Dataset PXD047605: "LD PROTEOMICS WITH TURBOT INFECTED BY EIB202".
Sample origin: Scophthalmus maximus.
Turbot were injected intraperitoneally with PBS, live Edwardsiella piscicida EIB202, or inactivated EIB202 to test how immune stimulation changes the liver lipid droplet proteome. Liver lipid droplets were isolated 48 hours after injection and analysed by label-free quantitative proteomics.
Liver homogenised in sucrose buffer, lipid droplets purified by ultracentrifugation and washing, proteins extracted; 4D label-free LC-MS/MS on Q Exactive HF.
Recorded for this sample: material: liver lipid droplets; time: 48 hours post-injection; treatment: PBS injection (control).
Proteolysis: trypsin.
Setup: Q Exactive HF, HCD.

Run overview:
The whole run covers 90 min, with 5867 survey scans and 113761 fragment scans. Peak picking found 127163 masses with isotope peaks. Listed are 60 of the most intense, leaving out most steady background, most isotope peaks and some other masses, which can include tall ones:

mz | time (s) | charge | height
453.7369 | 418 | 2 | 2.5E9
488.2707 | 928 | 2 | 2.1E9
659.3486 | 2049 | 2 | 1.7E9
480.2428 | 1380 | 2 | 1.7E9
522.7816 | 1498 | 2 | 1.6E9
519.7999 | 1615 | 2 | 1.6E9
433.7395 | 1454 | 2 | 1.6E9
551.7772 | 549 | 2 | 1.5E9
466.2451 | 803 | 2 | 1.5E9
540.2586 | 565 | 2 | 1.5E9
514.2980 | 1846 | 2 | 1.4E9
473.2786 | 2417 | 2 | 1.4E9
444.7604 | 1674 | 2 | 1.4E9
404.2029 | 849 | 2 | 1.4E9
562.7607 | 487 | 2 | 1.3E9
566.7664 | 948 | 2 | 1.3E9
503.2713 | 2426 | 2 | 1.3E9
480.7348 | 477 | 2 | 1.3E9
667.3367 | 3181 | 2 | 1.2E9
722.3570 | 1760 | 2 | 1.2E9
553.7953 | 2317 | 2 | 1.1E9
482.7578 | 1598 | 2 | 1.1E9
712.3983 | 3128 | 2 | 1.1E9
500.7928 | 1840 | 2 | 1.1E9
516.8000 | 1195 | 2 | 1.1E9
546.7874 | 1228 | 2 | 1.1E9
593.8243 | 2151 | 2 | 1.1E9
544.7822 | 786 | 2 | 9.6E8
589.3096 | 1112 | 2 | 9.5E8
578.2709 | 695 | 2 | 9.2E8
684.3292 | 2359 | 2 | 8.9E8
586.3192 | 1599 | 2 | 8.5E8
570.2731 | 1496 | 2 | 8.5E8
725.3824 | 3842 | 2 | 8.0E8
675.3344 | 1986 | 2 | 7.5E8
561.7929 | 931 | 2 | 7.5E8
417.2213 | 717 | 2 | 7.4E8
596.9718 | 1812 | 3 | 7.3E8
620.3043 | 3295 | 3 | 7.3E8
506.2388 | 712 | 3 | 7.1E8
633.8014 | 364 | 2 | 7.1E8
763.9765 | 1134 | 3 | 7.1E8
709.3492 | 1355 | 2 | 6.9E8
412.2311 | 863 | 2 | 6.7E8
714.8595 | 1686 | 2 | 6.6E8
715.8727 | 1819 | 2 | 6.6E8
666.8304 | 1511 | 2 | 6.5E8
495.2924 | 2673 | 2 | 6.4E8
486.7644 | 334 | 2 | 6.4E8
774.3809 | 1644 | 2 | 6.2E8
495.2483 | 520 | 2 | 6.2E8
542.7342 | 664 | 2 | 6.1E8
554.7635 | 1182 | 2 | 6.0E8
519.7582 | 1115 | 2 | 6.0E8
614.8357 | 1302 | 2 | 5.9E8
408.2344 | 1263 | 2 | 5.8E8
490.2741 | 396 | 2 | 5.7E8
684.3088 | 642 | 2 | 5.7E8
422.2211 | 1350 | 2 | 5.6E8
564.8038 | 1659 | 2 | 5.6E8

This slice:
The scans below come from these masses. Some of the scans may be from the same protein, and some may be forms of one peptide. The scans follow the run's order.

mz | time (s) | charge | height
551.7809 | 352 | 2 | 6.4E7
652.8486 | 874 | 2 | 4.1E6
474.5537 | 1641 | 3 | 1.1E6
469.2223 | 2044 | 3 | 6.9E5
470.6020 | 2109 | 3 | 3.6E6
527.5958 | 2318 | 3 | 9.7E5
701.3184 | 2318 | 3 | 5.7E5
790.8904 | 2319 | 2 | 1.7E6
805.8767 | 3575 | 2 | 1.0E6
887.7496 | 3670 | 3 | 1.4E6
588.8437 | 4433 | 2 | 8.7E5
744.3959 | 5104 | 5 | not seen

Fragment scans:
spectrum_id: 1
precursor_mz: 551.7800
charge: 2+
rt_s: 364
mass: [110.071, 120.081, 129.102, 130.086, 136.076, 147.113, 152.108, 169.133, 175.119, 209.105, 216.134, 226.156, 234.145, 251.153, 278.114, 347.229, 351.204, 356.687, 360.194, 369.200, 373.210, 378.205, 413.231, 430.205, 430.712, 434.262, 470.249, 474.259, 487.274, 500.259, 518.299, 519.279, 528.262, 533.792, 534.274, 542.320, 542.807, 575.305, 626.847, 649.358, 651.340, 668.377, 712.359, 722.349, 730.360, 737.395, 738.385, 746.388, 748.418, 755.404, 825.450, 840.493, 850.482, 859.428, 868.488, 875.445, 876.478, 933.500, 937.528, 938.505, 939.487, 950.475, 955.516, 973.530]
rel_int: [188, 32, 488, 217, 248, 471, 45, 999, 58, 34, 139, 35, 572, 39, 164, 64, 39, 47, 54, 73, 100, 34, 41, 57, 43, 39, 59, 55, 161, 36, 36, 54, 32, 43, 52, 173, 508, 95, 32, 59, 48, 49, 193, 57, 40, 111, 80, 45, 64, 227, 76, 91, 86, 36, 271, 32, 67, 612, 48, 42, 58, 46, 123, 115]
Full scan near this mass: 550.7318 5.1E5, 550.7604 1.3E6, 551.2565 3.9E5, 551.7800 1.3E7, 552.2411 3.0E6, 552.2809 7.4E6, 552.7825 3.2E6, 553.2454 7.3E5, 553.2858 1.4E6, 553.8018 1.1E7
Matched peaks: 147.113 = y1+ +K; 373.210 = y3+ +PE; 474.259 = y4+ +T; 575.305 = y5+ +T; 712.359 = y6+ +H; 356.687 = y6++; 825.450 = y7+ +L; 413.231 = y7++; 939.487 = y8+ +N; 470.249 = y8++; 278.114 = b2+ +YN; 528.262 = b4+ +LH; 730.360 = b6+ +TT; 129.102 = y1-H2O+; 130.086 = y1-NH3+; 110.071 = imm. H; 136.076 = imm. Y
Proposed sequence: YNLHTTPEK
Confidence in the match: very high, 99%
Not ruled out: n/a

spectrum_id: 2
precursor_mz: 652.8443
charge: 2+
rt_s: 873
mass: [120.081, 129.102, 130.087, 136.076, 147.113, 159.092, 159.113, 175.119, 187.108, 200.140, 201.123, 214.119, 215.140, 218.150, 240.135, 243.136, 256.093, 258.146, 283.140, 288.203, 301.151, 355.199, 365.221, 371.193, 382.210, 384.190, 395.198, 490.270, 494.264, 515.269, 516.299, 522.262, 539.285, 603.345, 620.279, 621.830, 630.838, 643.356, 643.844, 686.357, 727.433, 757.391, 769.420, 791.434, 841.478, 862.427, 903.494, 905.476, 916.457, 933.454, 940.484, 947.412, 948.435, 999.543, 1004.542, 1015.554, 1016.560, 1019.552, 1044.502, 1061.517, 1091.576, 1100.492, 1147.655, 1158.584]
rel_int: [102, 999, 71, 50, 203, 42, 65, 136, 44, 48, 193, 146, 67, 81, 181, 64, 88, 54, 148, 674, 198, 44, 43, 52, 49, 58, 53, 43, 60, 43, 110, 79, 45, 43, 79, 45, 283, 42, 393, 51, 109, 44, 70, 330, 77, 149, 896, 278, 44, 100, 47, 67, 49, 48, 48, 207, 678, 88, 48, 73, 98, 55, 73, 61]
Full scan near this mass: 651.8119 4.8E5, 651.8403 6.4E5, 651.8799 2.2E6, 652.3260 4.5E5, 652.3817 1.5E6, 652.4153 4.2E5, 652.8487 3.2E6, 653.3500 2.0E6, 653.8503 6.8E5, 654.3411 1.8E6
Matched peaks: 147.113 = y1+ +K; 218.150 = y2+ +A; 365.221 = y3+ +F; 903.494 = y8+; 516.299 = y9++ +K; 371.193 = b7++; 1158.584 = b11+; 129.102 = y1-H2O+; 130.087 = y1-NH3+; 200.140 = y2-H2O+; 201.123 = y2-NH3+; 256.093 = b3-H2O+; 384.190 = b4-H2O+; 643.844 = prec-H2O++; 355.199 = int(EKP); 539.285 = int(PLEQA); 120.081 = imm. F
Proposed sequence: GSEKPLEQAFAK
Confidence in the match: high, 95%
Not ruled out: n/a
Likely co-fragmented peptide: VNSVNPTVVM[Oxidation]TK [z=2] - 214.119 = b2+; 301.151 = b3+; 395.198 = y3+; 494.264 = y4+; 791.434 = y7+; 905.476 = y8+; 1004.542 = y9+; 1091.576 = y10+

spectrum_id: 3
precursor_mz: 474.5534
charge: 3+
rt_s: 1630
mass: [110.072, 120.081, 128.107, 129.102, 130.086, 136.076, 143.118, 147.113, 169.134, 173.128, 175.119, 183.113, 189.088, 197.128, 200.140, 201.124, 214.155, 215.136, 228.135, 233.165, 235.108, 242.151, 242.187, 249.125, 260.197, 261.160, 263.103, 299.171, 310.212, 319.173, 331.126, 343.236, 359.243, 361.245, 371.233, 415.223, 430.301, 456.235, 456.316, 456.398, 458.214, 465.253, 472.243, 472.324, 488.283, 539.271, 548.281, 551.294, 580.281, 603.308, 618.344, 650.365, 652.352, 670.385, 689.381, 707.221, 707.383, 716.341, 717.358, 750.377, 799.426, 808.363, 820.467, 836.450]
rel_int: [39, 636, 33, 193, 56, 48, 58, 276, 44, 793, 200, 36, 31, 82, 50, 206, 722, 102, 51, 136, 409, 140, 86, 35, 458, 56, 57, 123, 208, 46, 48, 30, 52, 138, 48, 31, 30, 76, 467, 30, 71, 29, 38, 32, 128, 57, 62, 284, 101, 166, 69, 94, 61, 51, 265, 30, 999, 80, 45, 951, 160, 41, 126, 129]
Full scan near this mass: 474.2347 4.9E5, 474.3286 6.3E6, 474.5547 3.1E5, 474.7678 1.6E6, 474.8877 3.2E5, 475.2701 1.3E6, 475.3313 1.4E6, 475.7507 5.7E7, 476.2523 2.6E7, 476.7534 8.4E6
Matched peaks: 175.119 = y1+ +R; 319.173 = y3+ +SG; 456.235 = y4+ +H; 415.223 = y7++ +ILM[Oxidation]; 472.243 = y8++ +N; 580.281 = y10++ +SE; 263.103 = b2+ +DF; 539.271 = y5-CH4SO+; 652.352 = y6-CH4SO+; 548.281 = y10-CH4SO++; 235.108 = a2+; 110.072 = imm. H; 120.081 = imm. F
Proposed sequence: DFSENILM[Oxidation]HSGR
Confidence in the match: very high, 99%
Not ruled out: n/a

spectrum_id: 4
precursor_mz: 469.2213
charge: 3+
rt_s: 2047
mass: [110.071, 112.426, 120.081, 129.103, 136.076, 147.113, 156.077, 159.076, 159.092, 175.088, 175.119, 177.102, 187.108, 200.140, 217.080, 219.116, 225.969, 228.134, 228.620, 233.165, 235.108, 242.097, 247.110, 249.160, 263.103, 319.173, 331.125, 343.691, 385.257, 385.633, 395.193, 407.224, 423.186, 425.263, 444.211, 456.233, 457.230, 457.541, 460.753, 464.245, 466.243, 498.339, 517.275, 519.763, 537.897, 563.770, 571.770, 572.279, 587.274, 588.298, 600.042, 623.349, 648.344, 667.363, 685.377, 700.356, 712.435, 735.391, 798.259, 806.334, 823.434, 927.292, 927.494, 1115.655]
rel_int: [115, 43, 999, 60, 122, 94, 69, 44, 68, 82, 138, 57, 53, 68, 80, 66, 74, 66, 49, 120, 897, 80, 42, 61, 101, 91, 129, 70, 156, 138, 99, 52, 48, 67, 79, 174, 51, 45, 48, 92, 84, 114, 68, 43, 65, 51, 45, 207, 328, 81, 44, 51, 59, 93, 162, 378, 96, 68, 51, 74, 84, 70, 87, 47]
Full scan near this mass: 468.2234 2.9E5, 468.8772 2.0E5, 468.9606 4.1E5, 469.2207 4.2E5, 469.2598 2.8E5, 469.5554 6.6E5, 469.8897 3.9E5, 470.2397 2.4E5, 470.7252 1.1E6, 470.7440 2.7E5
Compared with scan 3, the neutral mass is about 16.00 Da lighter. Recurring here: scan 3's b2+, y1+, y3+ and y4+. Moved by the same mass, divided by the ion's charge: that scan's y7++ to 407.224, y8++ to 464.245, y10++ to 572.279.
Matched peaks: 175.119 = y1+ +R; 319.173 = y3+ +SG; 456.233 = y4+ +H; 228.620 = y4++; 587.274 = y5+ +M; 700.356 = y6+ +L; 407.224 = y7++ +I; 464.245 = y8++ +N; 572.279 = y10++ +SE; 263.103 = b2+ +DF; 519.763 = y9-H2O++; 563.770 = y10-NH3++; 235.108 = a2+; 200.140 = int(NI-CO); 217.080 = int(SE); 228.134 = int(NI); 331.125 = int(SEN); 444.211 = int(SENI); 110.071 = imm. H; 120.081 = imm. F
Proposed sequence: DFSENILMHSGR
Confidence in the match: very high, 99%
Not ruled out: n/a

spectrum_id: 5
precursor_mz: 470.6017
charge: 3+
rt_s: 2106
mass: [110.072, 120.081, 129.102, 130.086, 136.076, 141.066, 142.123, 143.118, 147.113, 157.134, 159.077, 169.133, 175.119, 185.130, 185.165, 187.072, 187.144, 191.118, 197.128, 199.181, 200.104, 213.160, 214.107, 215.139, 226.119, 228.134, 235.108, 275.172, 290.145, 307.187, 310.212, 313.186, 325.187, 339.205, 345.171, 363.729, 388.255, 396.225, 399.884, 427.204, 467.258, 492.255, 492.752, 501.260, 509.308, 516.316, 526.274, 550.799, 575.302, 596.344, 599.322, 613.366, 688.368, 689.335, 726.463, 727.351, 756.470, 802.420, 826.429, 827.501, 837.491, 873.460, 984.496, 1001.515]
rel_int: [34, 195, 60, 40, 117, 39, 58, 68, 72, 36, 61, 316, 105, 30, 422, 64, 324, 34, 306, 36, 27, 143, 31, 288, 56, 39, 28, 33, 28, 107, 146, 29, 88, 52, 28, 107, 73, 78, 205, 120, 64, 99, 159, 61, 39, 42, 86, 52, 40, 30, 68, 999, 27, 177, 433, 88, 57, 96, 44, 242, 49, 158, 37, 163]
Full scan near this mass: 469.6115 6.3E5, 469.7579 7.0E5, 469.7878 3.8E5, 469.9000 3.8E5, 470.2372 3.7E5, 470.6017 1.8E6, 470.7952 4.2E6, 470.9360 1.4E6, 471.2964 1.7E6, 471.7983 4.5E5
Matched peaks: 175.119 = y1+ +R; 290.145 = y2+ +D; 427.204 = y3+ +H; 214.107 = y3++; 526.274 = y4+ +V; 689.335 = y5+ +Y; 345.171 = y5++; 802.420 = y6+ +L; 873.460 = y7+ +A; 1001.515 = y8+ +Q; 501.260 = y8++; 550.799 = y9++ +V; 599.322 = y10++ +P; 399.884 = y10+++; 213.160 = b2+ +LV; 310.212 = b3+ +P; 984.496 = y8-NH3+; 492.255 = y8-H2O++; 492.752 = y8-NH3++; 185.165 = a2+; 313.186 = int(QAL); 325.187 = int(PVQ); 396.225 = int(PVQA); 509.308 = int(PVQAL); 110.072 = imm. H; 136.076 = imm. Y
Proposed sequence: LVPVQALYVHDR
Confidence in the match: very high, 99%
Not ruled out: n/a
Likely co-fragmented peptide: LTLPQLQK [z=2] - 147.113 = y1+; 215.139 = b2+; 275.172 = y2+; 388.255 = y3+; 516.316 = y4+; 613.366 = y5+; 827.501 = y7+

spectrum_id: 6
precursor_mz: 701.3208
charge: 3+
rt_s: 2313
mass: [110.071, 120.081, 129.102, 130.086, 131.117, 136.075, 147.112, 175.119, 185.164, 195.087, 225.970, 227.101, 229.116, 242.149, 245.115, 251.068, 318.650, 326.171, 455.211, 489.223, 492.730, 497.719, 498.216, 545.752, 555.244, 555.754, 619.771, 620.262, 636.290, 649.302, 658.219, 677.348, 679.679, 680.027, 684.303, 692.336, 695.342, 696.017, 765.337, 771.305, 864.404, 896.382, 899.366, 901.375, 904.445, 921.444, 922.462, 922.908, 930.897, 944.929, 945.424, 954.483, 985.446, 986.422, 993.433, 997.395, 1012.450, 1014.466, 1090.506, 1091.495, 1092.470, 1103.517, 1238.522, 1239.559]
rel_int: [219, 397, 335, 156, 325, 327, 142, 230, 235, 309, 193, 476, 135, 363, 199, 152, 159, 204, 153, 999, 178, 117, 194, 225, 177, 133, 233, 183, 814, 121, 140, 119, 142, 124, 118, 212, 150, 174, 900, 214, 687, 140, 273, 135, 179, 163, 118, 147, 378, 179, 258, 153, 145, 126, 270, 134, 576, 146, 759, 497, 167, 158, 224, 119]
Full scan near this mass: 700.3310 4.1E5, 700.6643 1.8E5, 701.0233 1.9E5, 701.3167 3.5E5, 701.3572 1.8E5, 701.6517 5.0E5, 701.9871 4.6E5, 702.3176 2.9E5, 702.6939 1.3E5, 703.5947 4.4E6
Matched peaks: 175.119 = y1+ +R; 489.223 = y4+ +PC[Carbamidomethyl]G; 245.115 = y4++; 636.290 = y5+ +F; 318.650 = y5++; 765.337 = y6+ +E; 864.404 = y7+ +V; 993.433 = y8+ +E; 1090.506 = y9+ +P; 545.752 = y9++; 930.897 = y16++; 242.149 = b2+ +LQ; 899.366 = b8+; 1012.450 = b9+ +L; 619.771 = b11++ +PE; 986.422 = y17-NH3++; 326.171 = b3-NH3+; 498.216 = b5-NH3+; 497.719 = b9-H2O++; 1091.495 = b10-H2O+; 1092.470 = b10-NH3+; 195.087 = int(GH); 227.101 = int(PE); 229.116 = int(EV); 455.211 = int(PEVE); 110.071 = imm. H; 120.081 = imm. F
Proposed sequence: LQTDGHSC[Carbamidomethyl]LPEVEFPC[Carbamidomethyl]GR
Confidence in the match: very high, 99%
Not ruled out: n/a

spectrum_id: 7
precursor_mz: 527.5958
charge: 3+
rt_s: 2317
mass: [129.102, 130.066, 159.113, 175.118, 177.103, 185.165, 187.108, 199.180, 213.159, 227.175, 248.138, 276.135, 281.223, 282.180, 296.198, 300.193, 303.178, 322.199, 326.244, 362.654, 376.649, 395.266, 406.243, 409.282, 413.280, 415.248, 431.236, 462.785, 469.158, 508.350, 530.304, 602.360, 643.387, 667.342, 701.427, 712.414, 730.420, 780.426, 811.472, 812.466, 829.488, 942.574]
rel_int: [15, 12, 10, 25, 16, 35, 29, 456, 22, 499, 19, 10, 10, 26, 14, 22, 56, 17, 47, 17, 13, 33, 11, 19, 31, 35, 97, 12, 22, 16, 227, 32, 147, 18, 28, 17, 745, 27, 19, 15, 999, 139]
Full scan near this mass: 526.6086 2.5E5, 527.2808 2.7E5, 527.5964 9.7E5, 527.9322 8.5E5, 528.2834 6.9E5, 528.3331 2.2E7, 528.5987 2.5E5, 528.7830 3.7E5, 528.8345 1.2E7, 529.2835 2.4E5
Matched peaks: 175.118 = y1+ +R; 602.360 = y5+; 701.427 = y6+ +V; 829.488 = y7+ +Q; 415.248 = y7++; 469.158 = b4+; 376.649 = b6++ +PW; 811.472 = y7-H2O+; 812.466 = y7-NH3+; 406.243 = y7-H2O++; 282.180 = int(VSL-H2O); 300.193 = int(VSL)
Proposed sequence: HGNC[Carbamidomethyl]PWQVSLLNR
Confidence in the match: high, 90%
Not ruled out: n/a
Likely co-fragmented peptide: ILVSLVQGAR [z=2] - 227.175 = b2+; 303.178 = y3+; 326.244 = b3+; 431.236 = y4+; 530.304 = y5+; 643.387 = y6+; 730.420 = y7+; 942.574 = y9+

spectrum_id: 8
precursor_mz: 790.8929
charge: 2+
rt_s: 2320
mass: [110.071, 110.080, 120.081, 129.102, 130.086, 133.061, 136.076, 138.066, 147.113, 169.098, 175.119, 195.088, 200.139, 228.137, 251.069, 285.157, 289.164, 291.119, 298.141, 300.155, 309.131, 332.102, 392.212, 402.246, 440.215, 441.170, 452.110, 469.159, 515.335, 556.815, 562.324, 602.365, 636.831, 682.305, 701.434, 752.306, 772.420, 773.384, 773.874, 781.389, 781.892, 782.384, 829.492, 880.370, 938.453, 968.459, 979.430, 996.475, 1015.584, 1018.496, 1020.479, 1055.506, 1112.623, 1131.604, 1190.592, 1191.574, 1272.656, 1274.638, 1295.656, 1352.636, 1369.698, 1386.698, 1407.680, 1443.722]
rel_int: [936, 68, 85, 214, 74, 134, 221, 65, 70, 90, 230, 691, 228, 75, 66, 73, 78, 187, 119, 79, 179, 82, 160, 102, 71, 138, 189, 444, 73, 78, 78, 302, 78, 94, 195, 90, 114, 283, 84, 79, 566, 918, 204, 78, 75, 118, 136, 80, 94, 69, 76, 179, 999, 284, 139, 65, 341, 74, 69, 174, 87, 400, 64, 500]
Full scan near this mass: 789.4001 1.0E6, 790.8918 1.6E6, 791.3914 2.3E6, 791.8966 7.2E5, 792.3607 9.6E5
Same neutral mass as scan 7, in a different charge state and at about the same time. Recurring here: that scan's b4+, y1+, y5+, y6+ and y7+.
Matched peaks: 175.119 = y1+ +R; 289.164 = y2+ +N; 402.246 = y3+ +L; 515.335 = y4+ +L; 602.365 = y5+ +S; 701.434 = y6+ +V; 829.492 = y7+ +Q; 1112.623 = y9+ +PW; 556.815 = y9++; 1272.656 = y10+ +C[Carbamidomethyl]; 636.831 = y10++; 1386.698 = y11+ +N; 1443.722 = y12+ +G; 195.088 = b2+ +HG; 309.131 = b3+ +N; 469.159 = b4+ +C[Carbamidomethyl]; 979.430 = b8+; 291.119 = b3-H2O+; 441.170 = a4+; 781.892 = prec-H2O++; 782.384 = prec-NH3++; 200.139 = int(QV-CO); 228.137 = int(QV); 332.102 = int(GNC[Carbamidomethyl]); 110.071 = imm. H
Proposed sequence: HGNC[Carbamidomethyl]PWQVSLLNR
Confidence in the match: very high, 99%
Not ruled out: n/a

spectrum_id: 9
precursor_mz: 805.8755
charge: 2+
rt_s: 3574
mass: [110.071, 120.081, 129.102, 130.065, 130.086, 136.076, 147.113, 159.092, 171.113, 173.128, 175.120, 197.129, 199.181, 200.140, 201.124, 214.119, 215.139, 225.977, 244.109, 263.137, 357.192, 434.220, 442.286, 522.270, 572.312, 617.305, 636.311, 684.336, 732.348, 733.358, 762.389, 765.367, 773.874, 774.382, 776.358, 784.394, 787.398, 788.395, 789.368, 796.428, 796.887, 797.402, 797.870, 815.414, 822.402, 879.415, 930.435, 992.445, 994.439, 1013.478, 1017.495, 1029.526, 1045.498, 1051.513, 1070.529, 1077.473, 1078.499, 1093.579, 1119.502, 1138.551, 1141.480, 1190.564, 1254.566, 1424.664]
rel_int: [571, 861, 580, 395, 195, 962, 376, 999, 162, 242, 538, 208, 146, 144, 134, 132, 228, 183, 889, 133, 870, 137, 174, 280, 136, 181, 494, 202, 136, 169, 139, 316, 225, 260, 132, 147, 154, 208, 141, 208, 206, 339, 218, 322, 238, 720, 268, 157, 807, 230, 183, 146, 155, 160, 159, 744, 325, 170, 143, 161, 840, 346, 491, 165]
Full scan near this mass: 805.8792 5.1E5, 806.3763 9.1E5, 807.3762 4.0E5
Matched peaks: 175.120 = y1+ +R; 522.270 = y4+ +SM[Oxidation]I; 636.311 = y5+ +N; 822.402 = y6+ +W; 879.415 = y7+ +G; 994.439 = y8+ +D; 1141.480 = y9+ +M[Oxidation]; 1254.566 = y10+ +L; 684.336 = y11++ +L; 1424.664 = y12+ +G; 244.109 = b2+ +WG; 357.192 = b3+ +L; 617.305 = b5+ +LM[Oxidation]; 732.348 = b6+ +D; 789.368 = b7+ +G; 572.312 = y5-CH4SO+; 815.414 = y7-CH4SO+; 1190.564 = y10-CH4SO+; 773.874 = prec-CH4SO++; 796.887 = prec-H2O++; 171.113 = int(GL); 159.092 = imm. W; 774.382 = prec-CH4SO++ 13C
Proposed sequence: WGLLM[Oxidation]DGWNSM[Oxidation]IR
Confidence in the match: very high, 99%
Not ruled out: n/a

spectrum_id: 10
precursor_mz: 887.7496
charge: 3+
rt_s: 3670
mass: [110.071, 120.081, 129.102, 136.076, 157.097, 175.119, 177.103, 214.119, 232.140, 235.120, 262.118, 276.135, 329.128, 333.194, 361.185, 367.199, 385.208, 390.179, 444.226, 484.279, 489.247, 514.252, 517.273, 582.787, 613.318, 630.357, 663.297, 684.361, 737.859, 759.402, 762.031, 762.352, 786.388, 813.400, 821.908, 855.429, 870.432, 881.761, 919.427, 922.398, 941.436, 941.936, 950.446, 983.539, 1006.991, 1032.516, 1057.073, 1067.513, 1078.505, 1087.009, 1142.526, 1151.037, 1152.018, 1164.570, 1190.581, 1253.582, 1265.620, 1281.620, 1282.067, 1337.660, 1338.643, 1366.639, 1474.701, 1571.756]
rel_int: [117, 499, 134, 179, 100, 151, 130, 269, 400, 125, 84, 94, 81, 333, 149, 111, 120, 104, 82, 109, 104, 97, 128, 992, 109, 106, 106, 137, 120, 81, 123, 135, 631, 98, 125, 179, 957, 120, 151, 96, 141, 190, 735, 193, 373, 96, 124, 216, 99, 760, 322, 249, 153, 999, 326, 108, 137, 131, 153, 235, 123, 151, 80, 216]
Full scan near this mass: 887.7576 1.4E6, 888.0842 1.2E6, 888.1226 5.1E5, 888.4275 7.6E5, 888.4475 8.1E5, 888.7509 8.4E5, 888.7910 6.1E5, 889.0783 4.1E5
Matched peaks: 175.119 = y1+ +R; 232.140 = y2+ +G; 517.273 = y5+ +GLD; 630.357 = y6+ +L; 759.402 = y7+ +E; 919.427 = y8+ +C[Carbamidomethyl]; 1032.516 = y9+ +I; 1190.581 = y11+ +GT; 1337.660 = y12+ +F; 1474.701 = y13+ +H; 737.859 = y13++; 1571.756 = y14+ +P; 786.388 = y14++; 821.908 = y15++ +A; 870.432 = y16++ +P; 950.446 = y17++ +C[Carbamidomethyl]; 1006.991 = y18++ +L; 1087.009 = y19++ +C[Carbamidomethyl]; 1151.037 = y20++ +Q; 157.097 = b2+ +VG; 214.119 = b3+ +G; 361.185 = b4+ +F; 489.247 = b5+ +Q; 762.352 = b7+ +C[Carbamidomethyl]L; 922.398 = b8+ +C[Carbamidomethyl]; 813.400 = y15-NH3++; 941.436 = y17-H2O++; 941.936 = y17-NH3++; 1078.505 = y19-NH3++; 1142.526 = y20-NH3++; 129.102 = a2+; 333.194 = a4+; 881.761 = prec-H2O+++; 235.120 = int(PH); 262.118 = int(GGF); 276.135 = int(FQ); 329.128 = int(C[Carbamidomethyl]PA); 390.179 = int(GGFQ); 110.071 = imm. H; 120.081 = imm. F
Proposed sequence: VGGFQC[Carbamidomethyl]LC[Carbamidomethyl]PAPHFGTIC[Carbamidomethyl]ELGLDGR
Confidence in the match: very high, 99%
Not ruled out: n/a
Likely co-fragmented peptide: ELAAVAEPVTSEVTTPPDSPSYFVR [z=3] - 385.208 = b4+; 484.279 = b5+; 684.361 = b7+; 1067.513 = y9+; 1164.570 = y10+; 1265.620 = y11+

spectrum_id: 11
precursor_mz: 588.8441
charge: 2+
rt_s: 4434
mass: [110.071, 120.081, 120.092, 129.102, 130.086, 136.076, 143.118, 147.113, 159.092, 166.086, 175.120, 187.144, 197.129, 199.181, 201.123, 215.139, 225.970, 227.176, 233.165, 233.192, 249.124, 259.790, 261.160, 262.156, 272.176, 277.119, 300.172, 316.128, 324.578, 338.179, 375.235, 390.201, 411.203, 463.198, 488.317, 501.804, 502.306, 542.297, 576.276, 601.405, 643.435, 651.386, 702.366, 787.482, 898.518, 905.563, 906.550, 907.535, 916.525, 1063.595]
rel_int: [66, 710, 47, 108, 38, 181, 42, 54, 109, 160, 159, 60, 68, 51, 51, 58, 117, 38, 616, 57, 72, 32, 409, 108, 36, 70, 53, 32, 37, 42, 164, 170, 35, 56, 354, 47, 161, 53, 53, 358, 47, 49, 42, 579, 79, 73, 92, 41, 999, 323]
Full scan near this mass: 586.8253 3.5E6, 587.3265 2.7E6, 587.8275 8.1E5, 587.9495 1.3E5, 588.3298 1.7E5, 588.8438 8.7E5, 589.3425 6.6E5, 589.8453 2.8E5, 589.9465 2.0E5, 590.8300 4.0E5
Matched peaks: 175.120 = y1+ +R; 262.156 = y2+ +S; 375.235 = y3+ +I; 488.317 = y4+ +L; 601.405 = y5+ +I; 787.482 = y6+ +W; 916.525 = y7+ +E; 1063.595 = y8+ +F; 261.160 = b2+ +IF; 390.201 = b3+ +E; 576.276 = b4+ +W; 898.518 = y7-H2O+; 233.165 = a2+; 199.181 = int(IL-CO); 201.123 = int(IS); 227.176 = int(IL); 249.124 = int(FE-CO); 272.176 = int(WI-CO); 277.119 = int(FE); 300.172 = int(WI); 316.128 = int(EW); 463.198 = int(FEW); 542.297 = int(EWIL); 120.081 = imm. F; 159.092 = imm. W
Proposed sequence: IFEWILISR
Confidence in the match: very high, 99%
Not ruled out: n/a

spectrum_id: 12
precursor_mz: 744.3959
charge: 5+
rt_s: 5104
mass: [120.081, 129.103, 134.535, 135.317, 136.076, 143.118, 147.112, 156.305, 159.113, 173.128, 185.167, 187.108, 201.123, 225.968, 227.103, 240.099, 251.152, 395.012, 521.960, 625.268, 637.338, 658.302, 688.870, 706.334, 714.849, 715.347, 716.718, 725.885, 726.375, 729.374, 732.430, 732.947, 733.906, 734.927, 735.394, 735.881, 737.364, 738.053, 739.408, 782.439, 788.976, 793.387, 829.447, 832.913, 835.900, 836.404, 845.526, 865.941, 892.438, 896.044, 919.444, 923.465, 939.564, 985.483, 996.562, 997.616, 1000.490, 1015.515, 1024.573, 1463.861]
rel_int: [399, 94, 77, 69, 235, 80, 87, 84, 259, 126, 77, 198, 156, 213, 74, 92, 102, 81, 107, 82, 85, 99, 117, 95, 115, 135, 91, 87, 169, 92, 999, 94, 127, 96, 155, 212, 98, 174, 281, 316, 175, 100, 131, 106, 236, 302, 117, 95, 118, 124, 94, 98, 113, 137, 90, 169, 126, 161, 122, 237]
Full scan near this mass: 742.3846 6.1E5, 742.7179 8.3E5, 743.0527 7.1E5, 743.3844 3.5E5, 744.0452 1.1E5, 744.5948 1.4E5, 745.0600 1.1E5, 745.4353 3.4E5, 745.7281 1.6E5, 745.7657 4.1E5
Matched peaks: 147.112 = y1+ +K; 733.906 = y13++; 782.439 = y14++ +P; 521.960 = y14+++; 658.302 = b11++; 714.849 = b12++ +L; 835.900 = b14++ +LE; 892.438 = b15++ +L; 985.483 = b17++ +AD; 129.103 = y1-H2O+; 706.334 = b12-NH3++; 919.444 = b16-NH3++; 120.081 = imm. F; 715.347 = b12++ 13C; 836.404 = b14++ 13C
Proposed sequence: FHLDHHDNDLALLELADALPFGPALIHLC[Carbamidomethyl]LPTK selected as M+1
Confidence in the match: moderate, 65%
Not ruled out: something unlisted (very low, 35%)

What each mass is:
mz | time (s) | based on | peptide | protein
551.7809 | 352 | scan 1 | YNLHTTPEK | sacm1la
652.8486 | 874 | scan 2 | GSEKPLEQAFAK | sacm1la
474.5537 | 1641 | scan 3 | DFSENILM[Oxidation]HSGR | Putative coagulation factor X-like (A0A2U9AV60)
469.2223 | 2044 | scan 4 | DFSENILMHSGR | Putative coagulation factor X-like (A0A2U9AV60)
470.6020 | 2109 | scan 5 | LVPVQALYVHDR | Putative coagulation factor X-like (A0A2U9AV60)
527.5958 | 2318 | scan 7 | HGNC[Carbamidomethyl]PWQVSLLNR | Putative coagulation factor X-like (A0A2U9AV60)
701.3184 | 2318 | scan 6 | LQTDGHSC[Carbamidomethyl]LPEVEFPC[Carbamidomethyl]GR | Putative coagulation factor X-like (A0A2U9AV60)
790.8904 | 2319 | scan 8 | HGNC[Carbamidomethyl]PWQVSLLNR | Putative coagulation factor X-like (A0A2U9AV60)
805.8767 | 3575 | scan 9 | WGLLM[Oxidation]DGWNSM[Oxidation]IR | sacm1la
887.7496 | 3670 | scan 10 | VGGFQC[Carbamidomethyl]LC[Carbamidomethyl]PAPHFGTIC[Carbamidomethyl]ELGLDGR | Putative coagulation factor X-like (A0A2U9AV60)
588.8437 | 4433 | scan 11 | IFEWILISR | sacm1la
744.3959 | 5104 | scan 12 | FHLDHHDNDLALLELADALPFGPALIHLC[Carbamidomethyl]LPTK selected as M+1 (uncertain) | Putative coagulation factor X-like (A0A2U9AV60), if the peptide is right

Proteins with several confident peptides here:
- Scans 1, 2, 9 and 11: 4 peptides of SAC domain-containing protein (sacm1la, A0A8D3EB53). These scans cover residues 76-84, 272-280, 379-390 and 535-547 of its 654 residues.
- Scans 3, 4, 5, 6, 7, 8 and 10: 5 peptides of Putative coagulation factor X-like (SMAX5B_002129, A0A2U9AV60). These scans cover residues 114-137, 180-197, 211-223, 268-279 and 313-324 of its 482 residues. Scan 12 may belong here too.